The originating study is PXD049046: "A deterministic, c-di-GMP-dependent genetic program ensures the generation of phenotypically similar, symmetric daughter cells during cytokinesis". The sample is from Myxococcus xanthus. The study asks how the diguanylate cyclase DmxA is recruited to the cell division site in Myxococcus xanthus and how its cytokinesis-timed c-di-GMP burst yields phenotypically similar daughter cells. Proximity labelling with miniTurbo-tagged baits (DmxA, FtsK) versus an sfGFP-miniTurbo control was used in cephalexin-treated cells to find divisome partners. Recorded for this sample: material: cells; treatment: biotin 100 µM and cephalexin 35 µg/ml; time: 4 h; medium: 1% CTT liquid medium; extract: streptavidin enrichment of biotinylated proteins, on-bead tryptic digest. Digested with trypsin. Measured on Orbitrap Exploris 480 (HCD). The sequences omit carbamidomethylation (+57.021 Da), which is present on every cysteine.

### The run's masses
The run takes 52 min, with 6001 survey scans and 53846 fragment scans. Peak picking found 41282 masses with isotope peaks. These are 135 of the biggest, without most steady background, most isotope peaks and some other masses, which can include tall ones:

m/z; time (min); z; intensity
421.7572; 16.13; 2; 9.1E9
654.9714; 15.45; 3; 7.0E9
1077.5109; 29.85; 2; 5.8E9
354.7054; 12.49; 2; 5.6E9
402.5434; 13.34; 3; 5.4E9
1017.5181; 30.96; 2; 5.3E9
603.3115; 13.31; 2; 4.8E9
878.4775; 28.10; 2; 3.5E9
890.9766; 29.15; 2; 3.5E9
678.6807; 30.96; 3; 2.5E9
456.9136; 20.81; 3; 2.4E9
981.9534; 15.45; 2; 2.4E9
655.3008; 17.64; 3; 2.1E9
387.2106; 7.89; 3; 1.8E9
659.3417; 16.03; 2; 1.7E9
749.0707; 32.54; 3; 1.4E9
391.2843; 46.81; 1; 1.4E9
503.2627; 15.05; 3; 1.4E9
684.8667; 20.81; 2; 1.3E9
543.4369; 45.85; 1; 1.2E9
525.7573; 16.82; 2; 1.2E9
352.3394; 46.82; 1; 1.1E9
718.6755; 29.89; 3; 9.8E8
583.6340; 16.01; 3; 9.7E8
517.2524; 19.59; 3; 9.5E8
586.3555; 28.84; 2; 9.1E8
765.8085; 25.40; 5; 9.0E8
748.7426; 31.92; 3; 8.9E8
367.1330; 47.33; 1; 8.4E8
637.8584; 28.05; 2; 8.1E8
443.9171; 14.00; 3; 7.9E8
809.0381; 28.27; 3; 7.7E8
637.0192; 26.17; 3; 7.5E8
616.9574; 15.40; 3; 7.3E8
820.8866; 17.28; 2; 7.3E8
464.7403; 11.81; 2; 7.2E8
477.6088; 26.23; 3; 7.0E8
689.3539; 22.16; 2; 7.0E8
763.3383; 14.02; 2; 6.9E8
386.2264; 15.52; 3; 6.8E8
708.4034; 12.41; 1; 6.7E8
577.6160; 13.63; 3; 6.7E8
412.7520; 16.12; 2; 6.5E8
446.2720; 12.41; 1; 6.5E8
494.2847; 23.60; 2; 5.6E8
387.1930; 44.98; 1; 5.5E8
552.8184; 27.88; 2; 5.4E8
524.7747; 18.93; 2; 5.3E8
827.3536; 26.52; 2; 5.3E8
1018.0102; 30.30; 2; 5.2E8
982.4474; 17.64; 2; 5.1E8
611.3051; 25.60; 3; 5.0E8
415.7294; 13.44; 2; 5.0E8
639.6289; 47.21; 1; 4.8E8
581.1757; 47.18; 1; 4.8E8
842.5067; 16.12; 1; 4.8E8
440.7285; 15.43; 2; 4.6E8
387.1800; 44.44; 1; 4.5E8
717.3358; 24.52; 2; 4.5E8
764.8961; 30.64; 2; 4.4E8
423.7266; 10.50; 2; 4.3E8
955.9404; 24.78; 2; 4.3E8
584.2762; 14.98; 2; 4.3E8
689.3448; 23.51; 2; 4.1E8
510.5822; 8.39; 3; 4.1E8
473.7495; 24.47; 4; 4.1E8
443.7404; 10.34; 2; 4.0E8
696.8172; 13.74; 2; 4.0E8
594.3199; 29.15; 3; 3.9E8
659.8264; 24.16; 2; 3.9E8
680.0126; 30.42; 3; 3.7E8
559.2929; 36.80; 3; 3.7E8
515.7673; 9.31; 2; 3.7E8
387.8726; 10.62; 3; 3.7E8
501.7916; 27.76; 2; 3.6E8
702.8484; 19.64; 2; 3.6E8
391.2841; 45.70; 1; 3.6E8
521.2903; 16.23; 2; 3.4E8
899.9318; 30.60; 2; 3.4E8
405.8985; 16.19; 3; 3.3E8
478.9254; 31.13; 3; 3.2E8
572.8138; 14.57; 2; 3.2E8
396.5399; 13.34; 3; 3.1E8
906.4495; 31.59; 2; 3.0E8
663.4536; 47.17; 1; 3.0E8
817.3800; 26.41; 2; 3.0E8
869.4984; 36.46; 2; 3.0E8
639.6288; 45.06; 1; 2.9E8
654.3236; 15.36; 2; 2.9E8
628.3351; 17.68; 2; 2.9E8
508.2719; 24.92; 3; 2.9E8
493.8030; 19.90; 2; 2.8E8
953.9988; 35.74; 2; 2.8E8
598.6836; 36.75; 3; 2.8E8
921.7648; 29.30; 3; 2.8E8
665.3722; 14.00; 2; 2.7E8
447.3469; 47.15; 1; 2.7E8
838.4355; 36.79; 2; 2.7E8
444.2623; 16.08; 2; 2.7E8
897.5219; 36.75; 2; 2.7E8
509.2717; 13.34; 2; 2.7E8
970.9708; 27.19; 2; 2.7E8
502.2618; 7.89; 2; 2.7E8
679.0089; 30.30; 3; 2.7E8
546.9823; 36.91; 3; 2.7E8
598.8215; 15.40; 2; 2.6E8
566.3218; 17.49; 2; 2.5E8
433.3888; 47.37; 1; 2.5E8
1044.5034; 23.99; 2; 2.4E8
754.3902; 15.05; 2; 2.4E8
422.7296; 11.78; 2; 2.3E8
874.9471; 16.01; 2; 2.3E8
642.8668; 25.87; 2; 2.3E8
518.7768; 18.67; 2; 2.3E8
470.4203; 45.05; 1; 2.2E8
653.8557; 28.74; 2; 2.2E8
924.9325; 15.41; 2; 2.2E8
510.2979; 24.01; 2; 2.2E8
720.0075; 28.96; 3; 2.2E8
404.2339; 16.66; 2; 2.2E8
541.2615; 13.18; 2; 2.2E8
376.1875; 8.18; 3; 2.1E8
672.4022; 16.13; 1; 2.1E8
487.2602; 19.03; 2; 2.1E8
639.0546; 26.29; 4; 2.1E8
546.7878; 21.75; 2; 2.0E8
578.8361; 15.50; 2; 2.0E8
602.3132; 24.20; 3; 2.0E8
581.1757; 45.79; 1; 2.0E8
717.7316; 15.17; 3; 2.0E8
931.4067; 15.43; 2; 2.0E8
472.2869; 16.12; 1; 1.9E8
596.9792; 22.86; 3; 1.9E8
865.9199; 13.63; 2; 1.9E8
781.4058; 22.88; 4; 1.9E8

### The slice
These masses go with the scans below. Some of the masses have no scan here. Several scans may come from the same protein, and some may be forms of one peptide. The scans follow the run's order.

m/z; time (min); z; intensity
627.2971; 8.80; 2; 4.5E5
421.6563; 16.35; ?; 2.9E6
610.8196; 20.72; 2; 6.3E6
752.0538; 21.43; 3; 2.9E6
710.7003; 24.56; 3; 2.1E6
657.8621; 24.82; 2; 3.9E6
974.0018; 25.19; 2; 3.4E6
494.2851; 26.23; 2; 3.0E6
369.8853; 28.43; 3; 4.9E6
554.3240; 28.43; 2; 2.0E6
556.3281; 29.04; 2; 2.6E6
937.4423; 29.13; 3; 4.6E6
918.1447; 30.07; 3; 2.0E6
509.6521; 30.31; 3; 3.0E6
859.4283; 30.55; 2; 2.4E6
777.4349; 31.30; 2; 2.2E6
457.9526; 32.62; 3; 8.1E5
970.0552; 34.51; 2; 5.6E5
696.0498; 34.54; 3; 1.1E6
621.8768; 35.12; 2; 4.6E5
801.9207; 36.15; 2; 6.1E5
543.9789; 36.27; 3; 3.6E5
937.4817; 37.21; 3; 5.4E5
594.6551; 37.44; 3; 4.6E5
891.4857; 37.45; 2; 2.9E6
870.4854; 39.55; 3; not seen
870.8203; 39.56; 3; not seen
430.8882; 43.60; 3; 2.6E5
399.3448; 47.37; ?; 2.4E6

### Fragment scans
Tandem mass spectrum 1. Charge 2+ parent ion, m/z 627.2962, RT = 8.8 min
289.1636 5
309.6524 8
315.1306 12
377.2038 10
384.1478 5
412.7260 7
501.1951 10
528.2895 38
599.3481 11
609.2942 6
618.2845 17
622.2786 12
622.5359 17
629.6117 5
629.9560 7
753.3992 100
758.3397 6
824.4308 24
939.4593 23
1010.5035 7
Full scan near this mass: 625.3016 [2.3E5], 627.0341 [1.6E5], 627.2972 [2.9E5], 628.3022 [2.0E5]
Possible sequences:
1. DGAADAPQPAAGGR | highly likely, 90%
From: Peptidase, S9C (Acylaminoacyl-peptidase) subfamily (MXAN_6601, Q1CY03)
Matched peaks: y3 (289.1636) | y6 (528.2895) | y8 (753.3992) | y8++ (377.2038) | y9 (824.4308) | y9++ (412.7260) | y10 (939.4593) | y11 (1010.5035) | b4 (315.1306) | b6 (501.1951) | precursor-H2O++ (618.2845)

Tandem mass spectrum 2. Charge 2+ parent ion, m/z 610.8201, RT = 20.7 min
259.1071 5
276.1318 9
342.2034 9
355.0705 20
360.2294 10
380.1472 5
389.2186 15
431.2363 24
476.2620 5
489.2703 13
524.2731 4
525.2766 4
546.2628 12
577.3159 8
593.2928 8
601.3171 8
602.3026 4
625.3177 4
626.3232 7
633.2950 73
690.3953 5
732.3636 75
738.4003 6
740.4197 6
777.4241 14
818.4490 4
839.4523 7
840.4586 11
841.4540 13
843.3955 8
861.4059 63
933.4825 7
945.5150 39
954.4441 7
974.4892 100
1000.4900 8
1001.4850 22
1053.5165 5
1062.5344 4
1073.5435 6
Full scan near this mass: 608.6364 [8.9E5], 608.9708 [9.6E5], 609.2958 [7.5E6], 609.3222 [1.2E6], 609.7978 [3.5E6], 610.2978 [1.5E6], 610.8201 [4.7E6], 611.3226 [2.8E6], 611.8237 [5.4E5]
Possible sequences:
1. FVLEVSDGQAR | highly likely, 90%
From: Acetyltransferase, GNAT family (MXAN_5851, Q1D035)
Matched peaks: y4 (431.2363) | y5 (546.2628) | y6 (633.2950) | y7 (732.3636) | y8 (861.4059) | y9 (974.4892) | b3 (360.2294) | b4 (489.2703) | y8-H2O (843.3955) | precursor-NH3++ (602.3026) | int VLE (342.2034)
Likely also present: AFCTLTYDVK, charge 2, m/z 609.30; its peaks: y4 (524.2731) | y5 (625.3177) | y6 (738.4003) | y7 (839.4523)

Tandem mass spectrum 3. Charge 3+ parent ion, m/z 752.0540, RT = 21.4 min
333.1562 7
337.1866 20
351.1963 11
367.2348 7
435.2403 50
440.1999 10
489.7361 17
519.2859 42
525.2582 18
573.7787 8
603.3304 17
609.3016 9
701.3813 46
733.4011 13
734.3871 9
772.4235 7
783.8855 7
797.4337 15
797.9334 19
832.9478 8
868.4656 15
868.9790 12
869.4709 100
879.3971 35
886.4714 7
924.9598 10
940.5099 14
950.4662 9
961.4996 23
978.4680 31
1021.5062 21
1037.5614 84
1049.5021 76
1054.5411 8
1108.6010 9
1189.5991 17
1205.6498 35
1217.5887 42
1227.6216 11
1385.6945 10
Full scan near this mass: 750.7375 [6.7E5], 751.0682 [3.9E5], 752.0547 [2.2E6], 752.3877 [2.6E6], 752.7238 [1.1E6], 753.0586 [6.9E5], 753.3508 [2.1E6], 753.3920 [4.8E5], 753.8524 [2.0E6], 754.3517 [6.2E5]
Possible sequences: unknown

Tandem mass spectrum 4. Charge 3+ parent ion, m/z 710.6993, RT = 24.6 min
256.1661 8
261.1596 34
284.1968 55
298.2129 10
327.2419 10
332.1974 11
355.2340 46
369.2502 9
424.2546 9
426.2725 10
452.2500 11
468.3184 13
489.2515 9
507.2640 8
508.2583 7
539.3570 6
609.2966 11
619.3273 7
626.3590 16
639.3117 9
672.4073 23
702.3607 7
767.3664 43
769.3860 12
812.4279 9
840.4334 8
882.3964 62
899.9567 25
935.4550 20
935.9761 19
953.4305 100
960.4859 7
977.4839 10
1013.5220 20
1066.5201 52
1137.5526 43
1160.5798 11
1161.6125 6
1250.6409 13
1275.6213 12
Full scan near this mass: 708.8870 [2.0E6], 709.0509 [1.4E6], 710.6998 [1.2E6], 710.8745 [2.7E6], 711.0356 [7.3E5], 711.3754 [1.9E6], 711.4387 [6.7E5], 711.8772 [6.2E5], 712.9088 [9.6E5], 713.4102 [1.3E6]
Possible sequences:
1. FLAPANQIDFPEDPTAQKK | highly likely, 90%
From: Uncharacterized protein (MXAN_2365, Q1D9T8)
Matched peaks: y6 (672.4073) | y9 (1013.5220) | y9++ (507.2640) | y10 (1160.5798) | y11 (1275.6213) | y16++ (899.9567) | y17++ (935.4550) | b2 (261.1596) | b3 (332.1974) | int PANQID (639.3117)
Likely also present: AVLALADGTTFEGR, charge 2, m/z 710.87; its peaks: b3 (284.1968) | b4 (355.2340) | b5 (468.3184) | b6 (539.3570) | y5 (609.2966) | y7 (767.3664) | y8 (882.3964) | y9 (953.4305) | y10 (1066.5201) | y11 (1137.5526) | y12 (1250.6409)

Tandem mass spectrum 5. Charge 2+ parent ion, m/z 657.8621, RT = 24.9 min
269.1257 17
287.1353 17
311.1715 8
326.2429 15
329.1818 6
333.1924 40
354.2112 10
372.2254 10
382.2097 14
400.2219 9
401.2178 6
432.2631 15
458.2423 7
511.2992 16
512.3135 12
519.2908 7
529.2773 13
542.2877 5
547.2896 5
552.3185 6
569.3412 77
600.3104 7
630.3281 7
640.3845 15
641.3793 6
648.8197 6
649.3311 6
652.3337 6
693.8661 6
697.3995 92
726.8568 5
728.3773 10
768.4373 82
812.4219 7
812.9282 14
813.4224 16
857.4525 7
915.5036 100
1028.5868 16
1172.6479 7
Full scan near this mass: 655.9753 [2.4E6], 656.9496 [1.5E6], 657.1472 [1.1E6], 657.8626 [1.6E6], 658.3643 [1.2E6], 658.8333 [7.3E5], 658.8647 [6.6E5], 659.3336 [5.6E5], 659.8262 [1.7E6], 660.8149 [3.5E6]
Possible sequences:
1. AAGSLFAGAPPSLR | almost certain, 99%
From: Acetyltransferase, GNAT family (MXAN_5851, Q1D035)
Matched peaks: y5 (569.3412) | y6 (640.3845) | y7 (697.3995) | y8 (768.4373) | y9 (915.5036) | y10 (1028.5868) | y12 (1172.6479) | b4 (287.1353) | b5 (400.2219) | b6 (547.2896) | y5-NH3 (552.3185) | b4-H2O (269.1257) | b5-H2O (382.2097) | b6-H2O (529.2773) | b7-H2O (600.3104) | b9-H2O (728.3773) | a5 (372.2254) | a6 (519.2908) | int AGSL (329.1818)

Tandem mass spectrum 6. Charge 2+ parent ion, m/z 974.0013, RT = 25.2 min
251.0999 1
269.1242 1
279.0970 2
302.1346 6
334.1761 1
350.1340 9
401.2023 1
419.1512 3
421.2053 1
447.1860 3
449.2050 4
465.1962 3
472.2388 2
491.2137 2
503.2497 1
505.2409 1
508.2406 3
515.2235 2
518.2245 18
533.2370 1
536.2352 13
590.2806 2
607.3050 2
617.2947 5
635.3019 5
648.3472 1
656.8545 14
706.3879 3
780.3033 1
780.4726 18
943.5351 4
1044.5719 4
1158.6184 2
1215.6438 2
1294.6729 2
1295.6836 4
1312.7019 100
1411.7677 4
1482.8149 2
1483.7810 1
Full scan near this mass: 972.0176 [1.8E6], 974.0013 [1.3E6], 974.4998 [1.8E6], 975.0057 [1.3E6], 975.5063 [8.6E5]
Possible sequences:
1. SVDYAVPGNTYPGPVAAIR | almost certain, 99%
From: Uncharacterized protein (MXAN_2365, Q1D9T8)
Matched peaks: y8 (780.4726) | y9 (943.5351) | y11 (1158.6184) | y12 (1215.6438) | y13 (1312.7019) | y13++ (656.8545) | y14 (1411.7677) | y14++ (706.3879) | y15 (1482.8149) | b3 (302.1346) | b4 (465.1962) | b5 (536.2352) | b6 (635.3019) | y13-NH3 (1295.6836) | y13-NH3++ (648.3472) | b4-H2O (447.1860) | b5-H2O (518.2245) | b6-H2O (617.2947) | a5 (508.2406) | a6 (607.3050) | int PGN (269.1242) | int DY (279.0970) | int YAV (334.1761) | int DYA (350.1340) | int VDYA (449.2050) | int PGNTY (533.2370)

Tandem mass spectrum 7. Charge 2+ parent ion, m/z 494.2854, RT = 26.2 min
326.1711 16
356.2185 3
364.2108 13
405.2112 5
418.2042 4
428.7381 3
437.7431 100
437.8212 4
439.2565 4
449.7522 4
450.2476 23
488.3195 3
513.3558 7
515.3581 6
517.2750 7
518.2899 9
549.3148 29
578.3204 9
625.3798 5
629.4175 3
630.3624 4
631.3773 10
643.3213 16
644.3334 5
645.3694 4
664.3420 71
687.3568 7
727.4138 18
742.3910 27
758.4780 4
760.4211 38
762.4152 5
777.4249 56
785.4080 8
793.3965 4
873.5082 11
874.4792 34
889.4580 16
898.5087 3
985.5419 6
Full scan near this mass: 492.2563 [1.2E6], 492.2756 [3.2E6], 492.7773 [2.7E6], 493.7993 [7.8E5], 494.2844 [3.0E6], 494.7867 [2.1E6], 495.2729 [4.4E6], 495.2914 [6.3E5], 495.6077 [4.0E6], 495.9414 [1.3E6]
Possible sequences:
1. LPLDVGAFR | almost certain, 99%
From: Peptidase, S9C (Acylaminoacyl-peptidase) subfamily (MXAN_6601, Q1CY03)
Matched peaks: y4 (450.2476) | y5 (549.3148) | y6 (664.3420) | y7 (777.4249) | y8 (874.4792) | y8++ (437.7431) | b4 (439.2565) | y8-H2O++ (428.7381) | int PLD (326.1711)

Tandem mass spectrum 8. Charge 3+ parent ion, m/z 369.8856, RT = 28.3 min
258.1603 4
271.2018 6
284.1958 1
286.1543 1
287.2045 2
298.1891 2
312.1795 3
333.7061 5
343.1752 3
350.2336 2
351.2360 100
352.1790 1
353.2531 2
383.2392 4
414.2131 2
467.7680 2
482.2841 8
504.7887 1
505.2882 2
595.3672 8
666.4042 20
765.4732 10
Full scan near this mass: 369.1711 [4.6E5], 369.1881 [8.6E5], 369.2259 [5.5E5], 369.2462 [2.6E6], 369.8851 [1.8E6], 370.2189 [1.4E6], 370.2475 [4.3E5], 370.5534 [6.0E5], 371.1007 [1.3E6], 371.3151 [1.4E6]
Possible sequences:
1. VGWVALLHGR | almost certain, 99%
From: Acyl-CoA thioesterase (BHS09_12440, A0AAE6FZ58)
Matched peaks: y4 (482.2841) | y5 (595.3672) | y5++ (298.1891) | y6 (666.4042) | y6++ (333.7061) | y7 (765.4732) | y7++ (383.2392) | y9++ (504.7887) | b3 (343.1752) | y8-NH3++ (467.7680) | int VAL (284.1958) | int GWVA (414.2131) | y9++ isotope (505.2882)

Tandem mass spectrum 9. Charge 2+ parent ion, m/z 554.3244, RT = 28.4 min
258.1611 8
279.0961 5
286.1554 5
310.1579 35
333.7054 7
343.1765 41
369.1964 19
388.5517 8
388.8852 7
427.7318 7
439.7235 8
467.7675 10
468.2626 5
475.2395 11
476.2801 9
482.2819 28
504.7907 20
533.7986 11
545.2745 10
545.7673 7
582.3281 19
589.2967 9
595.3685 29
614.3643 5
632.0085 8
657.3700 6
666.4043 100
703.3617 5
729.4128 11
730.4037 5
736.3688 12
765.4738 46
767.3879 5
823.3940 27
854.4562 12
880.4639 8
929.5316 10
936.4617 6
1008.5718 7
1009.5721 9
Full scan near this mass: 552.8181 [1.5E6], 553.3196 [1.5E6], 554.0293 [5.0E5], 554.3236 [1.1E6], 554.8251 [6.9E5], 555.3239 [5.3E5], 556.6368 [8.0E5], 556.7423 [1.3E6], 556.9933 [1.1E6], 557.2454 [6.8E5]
The same neutral mass as scan 8, in a different charge state and at about the same time. Recurring here: scan 8's b3, y4, y5, y6, y6++, y7 and y9++.
Possible sequences:
1. VGWVALLHGR | almost certain, 99%
From: Acyl-CoA thioesterase (BHS09_12440, A0AAE6FZ58)
Matched peaks: y3 (369.1964) | y4 (482.2819) | y5 (595.3685) | y6 (666.4043) | y6++ (333.7054) | y7 (765.4738) | y8++ (476.2801) | y9 (1008.5718) | y9++ (504.7907) | b3 (343.1765) | y8-NH3++ (467.7675) | int WV-CO (258.1611) | int WV (286.1554)

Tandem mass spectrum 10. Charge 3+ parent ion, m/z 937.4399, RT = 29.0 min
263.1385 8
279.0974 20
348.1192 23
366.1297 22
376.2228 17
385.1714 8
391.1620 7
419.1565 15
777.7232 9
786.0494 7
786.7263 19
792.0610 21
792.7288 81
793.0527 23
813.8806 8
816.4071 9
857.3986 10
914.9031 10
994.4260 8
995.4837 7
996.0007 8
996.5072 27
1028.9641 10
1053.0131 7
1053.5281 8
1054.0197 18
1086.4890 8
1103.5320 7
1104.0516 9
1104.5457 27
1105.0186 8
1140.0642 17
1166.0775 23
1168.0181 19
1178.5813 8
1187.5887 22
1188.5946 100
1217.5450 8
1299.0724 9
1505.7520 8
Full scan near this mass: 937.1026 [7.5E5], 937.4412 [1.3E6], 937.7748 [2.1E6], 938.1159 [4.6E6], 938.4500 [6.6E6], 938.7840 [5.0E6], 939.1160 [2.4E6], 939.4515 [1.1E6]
Possible sequences:
1. LVYVYDDLDSPADLHVMNVDGSESR selected as M+1 | about even, 45%
2. IVYVYDDLDSPADLHVMNVDGSESR selected as M+1 | about even, 45%
I/L variants: identical fragment masses.
From: Peptidase, S9C (Acylaminoacyl-peptidase) subfamily (MXAN_6601, Q1CY03)
Matched peaks, taking the likeliest candidate: y9 (994.4260) | y15++ (813.8806) | y16++ (857.3986) | y17++ (914.9031) | y19++ (1028.9641) | y20++ (1086.4890) | y21++ (1168.0181) | y22++ (1217.5450) | y23++ (1299.0724) | b3 (376.2228)

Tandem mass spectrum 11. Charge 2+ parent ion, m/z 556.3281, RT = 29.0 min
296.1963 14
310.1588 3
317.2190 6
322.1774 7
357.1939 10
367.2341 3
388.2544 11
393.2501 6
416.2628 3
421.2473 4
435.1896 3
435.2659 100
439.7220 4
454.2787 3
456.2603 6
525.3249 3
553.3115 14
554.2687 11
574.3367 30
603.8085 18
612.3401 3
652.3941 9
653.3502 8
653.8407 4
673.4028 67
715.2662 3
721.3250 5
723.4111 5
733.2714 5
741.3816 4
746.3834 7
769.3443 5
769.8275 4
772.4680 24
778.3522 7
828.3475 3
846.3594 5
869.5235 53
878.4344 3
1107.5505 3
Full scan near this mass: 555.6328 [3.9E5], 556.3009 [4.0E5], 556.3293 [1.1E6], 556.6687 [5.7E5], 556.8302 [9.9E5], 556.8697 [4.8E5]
Possible sequences:
1. ELPVVWAVAK | almost certain, 99%
From: DUF808 domain-containing protein (BHS09_15340, A0AAE6KSH6)
Matched peaks: y3 (317.2190) | y4 (388.2544) | y5 (574.3367) | y6 (673.4028) | y7 (772.4680) | y8 (869.5235) | y8++ (435.2659) | b3-H2O (322.1774) | b4-H2O (421.2473) | int PVV (296.1963) | int VWA (357.1939) | int VVWA (456.2603) | int PVVWA (553.3115)

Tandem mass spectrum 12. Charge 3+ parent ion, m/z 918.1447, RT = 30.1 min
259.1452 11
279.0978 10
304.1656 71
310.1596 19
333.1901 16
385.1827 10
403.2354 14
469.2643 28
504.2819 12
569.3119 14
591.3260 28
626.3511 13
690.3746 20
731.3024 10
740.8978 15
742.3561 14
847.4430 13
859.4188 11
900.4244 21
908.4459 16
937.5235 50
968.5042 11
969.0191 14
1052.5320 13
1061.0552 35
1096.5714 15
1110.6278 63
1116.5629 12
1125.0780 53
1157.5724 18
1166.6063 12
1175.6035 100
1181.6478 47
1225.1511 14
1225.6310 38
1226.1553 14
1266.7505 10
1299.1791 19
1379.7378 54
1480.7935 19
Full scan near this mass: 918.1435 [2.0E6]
Possible sequences:
1. GVFVTGAGQTK[Biotin]TPTPFPSALHVASR | highly likely, 85%
2. something else | less likely, 15%
From: Uncharacterized protein (MXAN_2365, Q1D9T8)
Matched peaks: y3 (333.1901) | y5 (569.3119) | y9 (937.5235) | y9++ (469.2643) | y11 (1181.6478) | y11++ (591.3260) | y13 (1379.7378) | y13++ (690.3746) | y14 (1480.7935) | y14++ (740.8978) | y16++ (968.5042) | y18++ (1061.0552) | y19++ (1096.5714) | y20++ (1125.0780) | y21++ (1175.6035) | y22++ (1225.1511) | b3 (304.1656) | b4 (403.2354) | b5 (504.2819) | b16++ (908.4459) | y18-NH3++ (1052.5320) | y20-NH3++ (1116.5629) | y21-H2O++ (1166.6063)

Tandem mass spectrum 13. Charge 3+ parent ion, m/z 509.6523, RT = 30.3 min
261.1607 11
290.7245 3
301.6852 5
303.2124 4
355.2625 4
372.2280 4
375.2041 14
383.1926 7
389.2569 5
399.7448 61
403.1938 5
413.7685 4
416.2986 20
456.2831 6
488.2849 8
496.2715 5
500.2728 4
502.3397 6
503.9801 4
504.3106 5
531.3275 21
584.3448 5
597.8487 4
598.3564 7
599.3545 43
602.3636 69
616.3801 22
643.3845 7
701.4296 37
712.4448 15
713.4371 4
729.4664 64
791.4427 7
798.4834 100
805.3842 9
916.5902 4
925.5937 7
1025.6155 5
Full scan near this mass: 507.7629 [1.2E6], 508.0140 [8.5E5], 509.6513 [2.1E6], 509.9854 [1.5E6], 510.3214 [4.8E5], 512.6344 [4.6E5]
Possible sequences:
1. KLFLNLPVADLKR | almost certain, 99%
From: Glyoxalase family protein (MXAN_6057, Q1CZI1)
Matched peaks: y2 (303.2124) | y3 (416.2986) | y4 (531.3275) | y5 (602.3636) | y5++ (301.6852) | y6 (701.4296) | y7 (798.4834) | y7++ (399.7448) | y8++ (456.2831) | y9 (1025.6155) | y11++ (643.3845) | b3 (389.2569) | b4 (502.3397) | b5 (616.3801) | b6 (729.4664) | b7++ (413.7685) | b8 (925.5937) | y5-H2O (584.3448) | y9-H2O++ (504.3106) | b3-NH3 (372.2280) | b5-NH3 (599.3545) | b6-NH3 (712.4448) | precursor-NH3+++ (503.9801) | int LF (261.1607) | int FLN (375.2041) | int PVAD (383.1926) | int LFLN (488.2849)

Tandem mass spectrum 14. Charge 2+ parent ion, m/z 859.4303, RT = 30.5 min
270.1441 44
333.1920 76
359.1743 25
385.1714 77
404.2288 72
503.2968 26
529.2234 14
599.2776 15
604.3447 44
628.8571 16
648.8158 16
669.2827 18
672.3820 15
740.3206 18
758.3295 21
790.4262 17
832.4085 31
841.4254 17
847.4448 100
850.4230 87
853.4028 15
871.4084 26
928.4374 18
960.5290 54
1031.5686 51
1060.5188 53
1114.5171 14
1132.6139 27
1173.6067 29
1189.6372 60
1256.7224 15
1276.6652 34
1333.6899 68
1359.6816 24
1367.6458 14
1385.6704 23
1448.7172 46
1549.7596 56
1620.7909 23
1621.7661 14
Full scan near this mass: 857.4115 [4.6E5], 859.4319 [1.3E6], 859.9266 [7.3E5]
Possible sequences:
1. VMQWIDICGAVAAQR | highly likely, 90%
From: Acyl-CoA thioesterase (BHS09_12440, A0AAE6FZ58)
Matched peaks: y7 (672.3820) | y8 (832.4085) | y10 (1060.5188) | y11 (1173.6067) | y12 (1359.6816) | b3 (359.1743) | precursor-H2O++ (850.4230)

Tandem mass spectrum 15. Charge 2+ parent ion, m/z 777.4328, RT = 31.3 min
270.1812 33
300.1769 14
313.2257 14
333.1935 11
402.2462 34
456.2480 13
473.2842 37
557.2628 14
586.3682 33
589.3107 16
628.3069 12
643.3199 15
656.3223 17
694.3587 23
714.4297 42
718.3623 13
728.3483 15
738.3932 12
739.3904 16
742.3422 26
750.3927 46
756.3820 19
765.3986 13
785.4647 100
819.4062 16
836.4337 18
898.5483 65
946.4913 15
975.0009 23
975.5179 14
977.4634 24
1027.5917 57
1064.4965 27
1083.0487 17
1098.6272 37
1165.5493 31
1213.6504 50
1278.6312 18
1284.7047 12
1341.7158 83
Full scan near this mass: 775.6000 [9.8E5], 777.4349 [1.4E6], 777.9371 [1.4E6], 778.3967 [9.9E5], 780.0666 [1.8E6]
Possible sequences:
1. LVGADAELAQLAGAVR | almost certain, 99%
From: DNA polymerase I (polA, Q1D7R1)
Matched peaks: y4 (402.2462) | y5 (473.2842) | y6 (586.3682) | y7 (714.4297) | y8 (785.4647) | y9 (898.5483) | y10 (1027.5917) | y11 (1098.6272) | y12 (1213.6504) | y13 (1284.7047) | y14 (1341.7158) | b3 (270.1812) | b5 (456.2480) | b7 (656.3223)

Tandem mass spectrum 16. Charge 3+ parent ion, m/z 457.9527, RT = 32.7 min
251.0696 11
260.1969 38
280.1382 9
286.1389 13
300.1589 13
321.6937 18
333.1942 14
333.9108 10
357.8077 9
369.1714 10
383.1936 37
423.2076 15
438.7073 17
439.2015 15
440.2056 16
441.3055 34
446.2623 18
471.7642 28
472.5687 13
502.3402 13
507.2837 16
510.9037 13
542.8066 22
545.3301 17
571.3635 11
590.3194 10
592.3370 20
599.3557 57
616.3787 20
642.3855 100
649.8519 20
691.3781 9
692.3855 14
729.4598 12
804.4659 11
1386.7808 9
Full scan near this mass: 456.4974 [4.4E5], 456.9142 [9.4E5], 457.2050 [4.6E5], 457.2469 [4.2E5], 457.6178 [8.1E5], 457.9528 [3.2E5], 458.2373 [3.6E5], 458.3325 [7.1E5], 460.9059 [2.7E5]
Possible sequences:
1. KLFLNLPVADLK selected as M+1 | almost certain, 99%
From: Glyoxalase family protein (MXAN_6057, Q1CZI1)
Matched peaks: y2 (260.1969) | y4 (446.2623) | y5 (545.3301) | y6 (642.3855) | y6++ (321.6937) | b4 (502.3402) | b5 (616.3787) | b6 (729.4598) | b5-NH3 (599.3557) | int VAD (286.1389) | int PVAD (383.1936)

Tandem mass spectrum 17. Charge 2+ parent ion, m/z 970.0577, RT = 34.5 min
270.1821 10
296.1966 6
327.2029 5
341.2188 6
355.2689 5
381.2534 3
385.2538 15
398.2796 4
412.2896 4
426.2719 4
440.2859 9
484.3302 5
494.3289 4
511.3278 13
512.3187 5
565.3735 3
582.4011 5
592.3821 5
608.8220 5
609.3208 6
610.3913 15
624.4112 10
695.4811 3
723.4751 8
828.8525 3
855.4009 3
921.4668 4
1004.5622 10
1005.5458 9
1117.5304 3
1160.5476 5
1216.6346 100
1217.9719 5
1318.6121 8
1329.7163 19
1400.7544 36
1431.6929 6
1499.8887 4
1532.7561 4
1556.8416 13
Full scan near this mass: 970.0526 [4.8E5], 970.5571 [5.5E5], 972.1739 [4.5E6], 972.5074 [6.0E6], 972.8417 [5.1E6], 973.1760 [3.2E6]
Possible sequences:
1. LVGLGVALPDGQTAYVPLR | almost certain, 99%
From: DNA polymerase I (polA, Q1D7R1)
Matched peaks: y3 (385.2538) | y4 (484.3302) | y9 (1004.5622) | y11 (1216.6346) | y11++ (608.8220) | y12 (1329.7163) | y13 (1400.7544) | y15 (1556.8416) | b3 (270.1821) | b5 (440.2859) | b7 (610.3913) | b8 (723.4751) | b7-H2O (592.3821) | a5 (412.2896) | a7 (582.4011) | a8 (695.4811) | int VGLG (327.2029) | int LGVA (341.2188) | y11++ isotope (609.3208)
Likely also present: VPVLTLGTGTFGGQGDFFK, charge 2, m/z 971.01; its peaks: b3 (296.1966) | y8 (855.4009) | y13 (1318.6121) | y14 (1431.6929)

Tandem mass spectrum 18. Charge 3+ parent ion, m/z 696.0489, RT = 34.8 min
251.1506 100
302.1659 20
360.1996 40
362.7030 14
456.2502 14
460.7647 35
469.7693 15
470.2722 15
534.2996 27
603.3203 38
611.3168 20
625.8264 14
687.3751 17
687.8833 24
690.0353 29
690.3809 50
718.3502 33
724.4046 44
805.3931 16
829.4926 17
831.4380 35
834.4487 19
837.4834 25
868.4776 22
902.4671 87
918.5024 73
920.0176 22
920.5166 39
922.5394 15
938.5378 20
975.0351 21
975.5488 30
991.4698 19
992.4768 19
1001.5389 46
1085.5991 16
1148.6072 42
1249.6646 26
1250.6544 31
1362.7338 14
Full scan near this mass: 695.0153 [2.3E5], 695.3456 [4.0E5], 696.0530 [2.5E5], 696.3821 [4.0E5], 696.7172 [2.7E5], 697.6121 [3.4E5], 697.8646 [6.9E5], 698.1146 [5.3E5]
Possible sequences:
1. HLTTSALLTFVAIDKDGQR | almost certain, 99%
From: Acyl-CoA thioesterase (BHS09_12440, A0AAE6FZ58)
Matched peaks: y3 (360.1996) | y5 (603.3203) | y5++ (302.1659) | y6 (718.3502) | y7 (831.4380) | y8 (902.4671) | y9 (1001.5389) | y10 (1148.6072) | y11 (1249.6646) | y12 (1362.7338) | y17++ (918.5024) | y18++ (975.0351) | b2 (251.1506) | b6 (611.3168) | b7 (724.4046) | b7++ (362.7030) | b8 (837.4834) | b9 (938.5378) | b9++ (469.7693) | b10 (1085.5991) | b9-H2O (920.5166) | b9-H2O++ (460.7647) | b10-H2O++ (534.2996) | precursor-H2O+++ (690.0353) | precursor-NH3+++ (690.3809) | b9++ isotope (470.2722)

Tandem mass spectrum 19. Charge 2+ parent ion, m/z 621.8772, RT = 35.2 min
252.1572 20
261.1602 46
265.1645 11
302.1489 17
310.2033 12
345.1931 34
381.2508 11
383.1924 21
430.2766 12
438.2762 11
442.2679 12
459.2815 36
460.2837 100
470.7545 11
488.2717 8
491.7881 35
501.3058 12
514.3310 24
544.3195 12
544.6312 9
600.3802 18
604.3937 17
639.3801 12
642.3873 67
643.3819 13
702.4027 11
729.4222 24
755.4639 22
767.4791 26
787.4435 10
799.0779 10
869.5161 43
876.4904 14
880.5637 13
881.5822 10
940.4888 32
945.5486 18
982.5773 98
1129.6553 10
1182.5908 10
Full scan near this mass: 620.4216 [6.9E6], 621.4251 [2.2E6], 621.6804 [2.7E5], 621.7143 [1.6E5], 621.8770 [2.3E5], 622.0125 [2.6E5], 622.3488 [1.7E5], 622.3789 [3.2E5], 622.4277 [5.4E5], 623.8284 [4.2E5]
Possible sequences:
1. LFLNLPVADLK | almost certain, 99%
From: Glyoxalase family protein (MXAN_6057, Q1CZI1)
Matched peaks: y6 (642.3873) | y7 (755.4639) | y8 (869.5161) | y9 (982.5773) | y10 (1129.6553) | b2 (261.1602) | int LPVA (381.2508) | int PVAD (383.1924)

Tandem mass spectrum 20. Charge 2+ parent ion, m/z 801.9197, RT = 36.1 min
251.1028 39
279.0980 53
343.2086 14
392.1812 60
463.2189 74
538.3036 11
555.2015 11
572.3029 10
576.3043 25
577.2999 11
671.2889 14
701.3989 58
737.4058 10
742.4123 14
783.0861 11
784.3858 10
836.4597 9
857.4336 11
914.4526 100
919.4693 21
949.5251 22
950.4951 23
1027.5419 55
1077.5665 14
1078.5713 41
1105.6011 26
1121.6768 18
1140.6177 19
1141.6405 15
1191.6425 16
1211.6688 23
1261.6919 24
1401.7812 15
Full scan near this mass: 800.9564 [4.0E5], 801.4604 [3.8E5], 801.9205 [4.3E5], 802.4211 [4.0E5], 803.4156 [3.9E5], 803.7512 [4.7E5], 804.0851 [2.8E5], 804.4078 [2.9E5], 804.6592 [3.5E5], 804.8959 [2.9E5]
Possible sequences:
1. DYLALIGDAVDNVPK | almost certain, 99%
From: DNA polymerase I (polA, Q1D7R1)
Matched peaks: y5 (572.3029) | y7 (742.4123) | y8 (857.4336) | y9 (914.4526) | y10 (1027.5419) | y11 (1140.6177) | y12 (1211.6688) | b2 (279.0980) | b3 (392.1812) | b4 (463.2189) | b5 (576.3043) | a2 (251.1028)

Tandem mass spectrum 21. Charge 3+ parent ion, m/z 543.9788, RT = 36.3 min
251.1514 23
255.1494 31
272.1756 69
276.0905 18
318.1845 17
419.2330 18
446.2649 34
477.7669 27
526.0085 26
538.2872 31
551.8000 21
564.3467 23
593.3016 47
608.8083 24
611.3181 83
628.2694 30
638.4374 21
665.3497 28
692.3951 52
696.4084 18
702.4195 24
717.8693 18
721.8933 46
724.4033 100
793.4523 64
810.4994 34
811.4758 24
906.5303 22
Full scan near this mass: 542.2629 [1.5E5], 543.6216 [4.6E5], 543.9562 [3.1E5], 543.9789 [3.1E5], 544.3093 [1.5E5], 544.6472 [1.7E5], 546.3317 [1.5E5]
Relative to scan 18, the neutral mass is about 456.21 Da lighter. Shared peaks include that scan's b2, b6 and b7. Moved by the same mass: scan 18's y8 to 446.2649 (y4 here), y10 to 692.3951 (y6 here), y11 to 793.4523 (y7 here), y12 to 906.5303 (y8 here).
Possible sequences:
1. HLTTSALLTFVAIDK | highly likely, 90%
From: Acyl-CoA thioesterase (BHS09_12440, A0AAE6FZ58)
Matched peaks: y4 (446.2649) | y6 (692.3951) | y7 (793.4523) | y8 (906.5303) | b2 (251.1514) | b6 (611.3181) | b7 (724.4033) | b6-H2O (593.3016) | a7 (696.4084) | int FVA (318.1845) | int TFVA (419.2330)

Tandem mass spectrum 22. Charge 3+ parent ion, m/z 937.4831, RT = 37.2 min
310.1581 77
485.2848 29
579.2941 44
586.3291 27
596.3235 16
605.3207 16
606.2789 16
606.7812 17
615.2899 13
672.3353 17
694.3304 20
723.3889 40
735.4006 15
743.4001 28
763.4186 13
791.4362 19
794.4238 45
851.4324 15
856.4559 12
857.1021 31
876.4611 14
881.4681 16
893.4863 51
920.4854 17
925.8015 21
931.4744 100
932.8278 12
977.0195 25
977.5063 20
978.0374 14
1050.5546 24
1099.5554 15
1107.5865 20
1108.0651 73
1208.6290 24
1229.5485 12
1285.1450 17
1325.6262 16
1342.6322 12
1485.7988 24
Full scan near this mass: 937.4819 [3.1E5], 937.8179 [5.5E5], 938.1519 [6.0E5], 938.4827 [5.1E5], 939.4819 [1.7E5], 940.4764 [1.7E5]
Possible sequences:
1. QLK[Biotin]DFNQELFLTDVVAHTPAAAR | highly likely, 90%
From: Acetyltransferase, GNAT family (MXAN_5851, Q1D035)
Matched peaks: y5 (485.2848) | y6 (586.3291) | y7 (723.3889) | y8 (794.4238) | y9 (893.4863) | y11 (1107.5865) | y12 (1208.6290) | y15++ (791.4362) | y18++ (977.0195) | y19++ (1050.5546) | y20++ (1108.0651) | y21++ (1285.1450) | y21+++ (857.1021) | b3 (596.3235) | b8 (1229.5485) | b8++ (615.2899) | b9 (1342.6322) | y9-NH3 (876.4611) | y20-NH3++ (1099.5554) | b3-NH3 (579.2941) | b4-NH3 (694.3304) | b8-H2O++ (606.2789) | b8-NH3++ (606.7812) | b9-NH3 (1325.6262) | precursor-H2O+++ (931.4744)

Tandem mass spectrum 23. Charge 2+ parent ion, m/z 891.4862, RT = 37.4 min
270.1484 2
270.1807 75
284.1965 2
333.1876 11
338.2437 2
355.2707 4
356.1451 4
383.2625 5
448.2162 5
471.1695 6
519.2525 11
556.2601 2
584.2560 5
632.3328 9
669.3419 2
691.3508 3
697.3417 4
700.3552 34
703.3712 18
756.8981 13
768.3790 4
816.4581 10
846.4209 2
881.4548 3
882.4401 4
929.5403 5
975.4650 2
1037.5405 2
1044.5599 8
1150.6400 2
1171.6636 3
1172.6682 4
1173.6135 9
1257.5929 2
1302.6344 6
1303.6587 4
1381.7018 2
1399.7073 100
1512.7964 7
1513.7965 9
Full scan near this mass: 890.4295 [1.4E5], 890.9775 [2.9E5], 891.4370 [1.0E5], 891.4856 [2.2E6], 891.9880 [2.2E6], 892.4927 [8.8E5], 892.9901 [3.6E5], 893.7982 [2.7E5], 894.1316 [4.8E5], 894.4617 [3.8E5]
Possible sequences:
1. GLVLPEEDLLALADTGR | almost certain, 99%
From: Uncharacterized protein (MXAN_2365, Q1D9T8)
Matched peaks: y3 (333.1876) | y4 (448.2162) | y5 (519.2525) | y6 (632.3328) | y7 (703.3712) | y8 (816.4581) | y9 (929.5403) | y10 (1044.5599) | y11 (1173.6135) | y13 (1399.7073) | y13++ (700.3552) | y14 (1512.7964) | y14++ (756.8981) | b3 (270.1807) | b4 (383.2625) | b11 (1150.6400) | y13-H2O (1381.7018) | y13-H2O++ (691.3508) | a4 (355.2707) | int PEE (356.1451) | int PEED (471.1695) | int PEEDL (584.2560) | int PEEDLL (697.3417) | y14 isotope (1513.7965)

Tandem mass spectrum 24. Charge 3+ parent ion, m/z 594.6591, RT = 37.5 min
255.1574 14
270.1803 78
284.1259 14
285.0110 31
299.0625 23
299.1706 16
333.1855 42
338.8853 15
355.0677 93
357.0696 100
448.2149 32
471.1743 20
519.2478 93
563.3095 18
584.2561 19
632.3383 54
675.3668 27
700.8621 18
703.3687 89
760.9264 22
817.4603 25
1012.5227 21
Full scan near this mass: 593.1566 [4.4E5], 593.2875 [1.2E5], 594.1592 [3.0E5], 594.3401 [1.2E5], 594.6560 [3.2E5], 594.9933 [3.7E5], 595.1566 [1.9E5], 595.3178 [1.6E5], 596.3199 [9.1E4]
The same neutral mass as scan 23, in a different charge state and at about the same time. Recurring here: that scan's b3, y3, y4, y5, y6 and y7.
Possible sequences:
1. GLVLPEEDLLALADTGR | highly likely, 90%
From: Uncharacterized protein (MXAN_2365, Q1D9T8)
Matched peaks: y3 (333.1855) | y4 (448.2149) | y5 (519.2478) | y6 (632.3383) | y7 (703.3687) | b3 (270.1803) | int PEEDL (584.2561)

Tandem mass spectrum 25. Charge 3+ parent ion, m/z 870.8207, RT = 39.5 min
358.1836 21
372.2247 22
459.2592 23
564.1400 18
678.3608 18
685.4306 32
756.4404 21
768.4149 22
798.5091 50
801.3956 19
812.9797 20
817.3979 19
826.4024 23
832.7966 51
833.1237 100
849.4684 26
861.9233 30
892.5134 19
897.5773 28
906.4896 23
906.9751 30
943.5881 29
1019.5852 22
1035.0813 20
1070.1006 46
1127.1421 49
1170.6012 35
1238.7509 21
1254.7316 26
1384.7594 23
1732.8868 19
Possible sequences:
1. LPM[Oxidation]IATLNDLKEEDLVIILSQPK selected as M+1 | highly likely, 85%
2. something else | less likely, 15%
From: ATP-dependent Clp protease ATP-binding subunit ClpX (clpX, A0AAE6G8E1)
Matched peaks: y3 (372.2247) | y4 (459.2592) | y6 (685.4306) | y7 (798.5091) | y8 (897.5773) | y11 (1254.7316) | y14++ (812.9797) | y19++ (1070.1006) | y22+++ (832.7966) | b3 (358.1836) | b7 (756.4404) | b12++ (678.3608) | b16++ (906.4896) | y22+++ isotope (833.1237)

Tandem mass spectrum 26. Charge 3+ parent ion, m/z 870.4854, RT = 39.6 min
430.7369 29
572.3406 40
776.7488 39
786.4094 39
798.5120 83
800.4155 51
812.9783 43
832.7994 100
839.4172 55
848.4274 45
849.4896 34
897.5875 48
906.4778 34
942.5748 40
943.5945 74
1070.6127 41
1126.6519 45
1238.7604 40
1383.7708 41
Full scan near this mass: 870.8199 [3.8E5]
Possible sequences:
1. LPM[Oxidation]IATLNDLKEEDLVIILSQPK | highly likely, 90%
From: ATP-dependent Clp protease ATP-binding subunit ClpX (clpX, A0AAE6G8E1)
Matched peaks: y5 (572.3406) | y7 (798.5120) | y8 (897.5875) | y12 (1383.7708) | y14++ (812.9783) | y20++ (1126.6519) | y22+++ (832.7994) | b14++ (800.4155) | b16++ (906.4778) | b15-NH3++ (848.4274)

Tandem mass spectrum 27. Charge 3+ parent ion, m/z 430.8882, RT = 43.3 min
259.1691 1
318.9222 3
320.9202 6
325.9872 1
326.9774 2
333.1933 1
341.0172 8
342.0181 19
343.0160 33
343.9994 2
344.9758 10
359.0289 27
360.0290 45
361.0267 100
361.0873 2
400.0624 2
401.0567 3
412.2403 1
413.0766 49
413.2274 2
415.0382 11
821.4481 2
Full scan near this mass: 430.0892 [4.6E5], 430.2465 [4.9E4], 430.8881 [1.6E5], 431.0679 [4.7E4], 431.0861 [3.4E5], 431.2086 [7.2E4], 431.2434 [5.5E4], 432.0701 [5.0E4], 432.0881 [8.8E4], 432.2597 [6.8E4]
Possible sequences: no confident match

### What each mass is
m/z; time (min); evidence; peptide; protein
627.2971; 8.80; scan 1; DGAADAPQPAAGGR; Peptidase, S9C (Acylaminoacyl-peptidase) subfamily (Q1CY03)
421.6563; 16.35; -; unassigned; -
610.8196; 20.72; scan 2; FVLEVSDGQAR; Acetyltransferase, GNAT family (Q1D035)
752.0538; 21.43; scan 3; unassigned; -
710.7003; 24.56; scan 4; FLAPANQIDFPEDPTAQKK; Uncharacterized protein (Q1D9T8)
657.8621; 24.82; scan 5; AAGSLFAGAPPSLR; Acetyltransferase, GNAT family (Q1D035)
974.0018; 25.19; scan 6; SVDYAVPGNTYPGPVAAIR; Uncharacterized protein (Q1D9T8)
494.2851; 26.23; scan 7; LPLDVGAFR; Peptidase, S9C (Acylaminoacyl-peptidase) subfamily (Q1CY03)
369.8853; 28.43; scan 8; VGWVALLHGR; Acyl-CoA thioesterase (A0AAE6FZ58)
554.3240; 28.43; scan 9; VGWVALLHGR; Acyl-CoA thioesterase (A0AAE6FZ58)
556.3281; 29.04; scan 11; ELPVVWAVAK; DUF808 domain-containing protein (A0AAE6KSH6)
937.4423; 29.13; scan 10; LVYVYDDLDSPADLHVMNVDGSESR selected as M+1 (I or L uncertain); Peptidase, S9C (Acylaminoacyl-peptidase) subfamily (Q1CY03)
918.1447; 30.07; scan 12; GVFVTGAGQTK[Biotin]TPTPFPSALHVASR; Uncharacterized protein (Q1D9T8)
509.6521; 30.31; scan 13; KLFLNLPVADLKR; Glyoxalase family protein (Q1CZI1)
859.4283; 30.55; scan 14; VMQWIDICGAVAAQR; Acyl-CoA thioesterase (A0AAE6FZ58)
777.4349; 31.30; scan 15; LVGADAELAQLAGAVR; polA
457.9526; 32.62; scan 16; KLFLNLPVADLK selected as M+1; Glyoxalase family protein (Q1CZI1)
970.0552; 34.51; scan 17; LVGLGVALPDGQTAYVPLR; polA
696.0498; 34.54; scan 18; HLTTSALLTFVAIDKDGQR; Acyl-CoA thioesterase (A0AAE6FZ58)
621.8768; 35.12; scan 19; LFLNLPVADLK; Glyoxalase family protein (Q1CZI1)
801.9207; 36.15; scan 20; DYLALIGDAVDNVPK; polA
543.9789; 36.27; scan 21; HLTTSALLTFVAIDK; Acyl-CoA thioesterase (A0AAE6FZ58)
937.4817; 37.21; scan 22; QLK[Biotin]DFNQELFLTDVVAHTPAAAR; Acetyltransferase, GNAT family (Q1D035)
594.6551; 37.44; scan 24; GLVLPEEDLLALADTGR; Uncharacterized protein (Q1D9T8)
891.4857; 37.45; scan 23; GLVLPEEDLLALADTGR; Uncharacterized protein (Q1D9T8)
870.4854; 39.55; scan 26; LPM[Oxidation]IATLNDLKEEDLVIILSQPK; clpX
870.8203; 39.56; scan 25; LPM[Oxidation]IATLNDLKEEDLVIILSQPK selected as M+1; clpX
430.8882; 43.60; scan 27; unassigned; -
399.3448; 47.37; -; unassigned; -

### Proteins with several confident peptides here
- Scans 1, 7 and 10: 3 peptides of Peptidase, S9C (Acylaminoacyl-peptidase) subfamily (MXAN_6601, Q1CY03). These scans cover residues 177-185 and 417-455 of its 730 residues.
- Scans 2, 5 and 22: 3 peptides of Acetyltransferase, GNAT family (MXAN_5851, Q1D035). These scans cover residues 227-249, 332-342 and 386-399 of its 402 residues.
- Scans 4, 6, 12, 23 and 24: 4 peptides of Uncharacterized protein (MXAN_2365, Q1D9T8). These scans cover residues 4-22, 94-110, 508-526 and 541-565 of its 565 residues.
- Scans 8, 9, 14, 18 and 21: 4 peptides of Acyl-CoA thioesterase (BHS09_12440, A0AAE6FZ58). These scans cover residues 36-50, 72-81 and 107-125 of its 172 residues.
- Scans 13, 16 and 19: 3 peptides of Glyoxalase family protein (MXAN_6057, Q1CZI1). These scans cover residues 8-20 of its 139 residues.
- Scans 15, 17 and 20: 3 peptides of DNA polymerase I (polA, Q1D7R1). These scans cover residues 182-196, 315-330 and 350-368 of its 908 residues.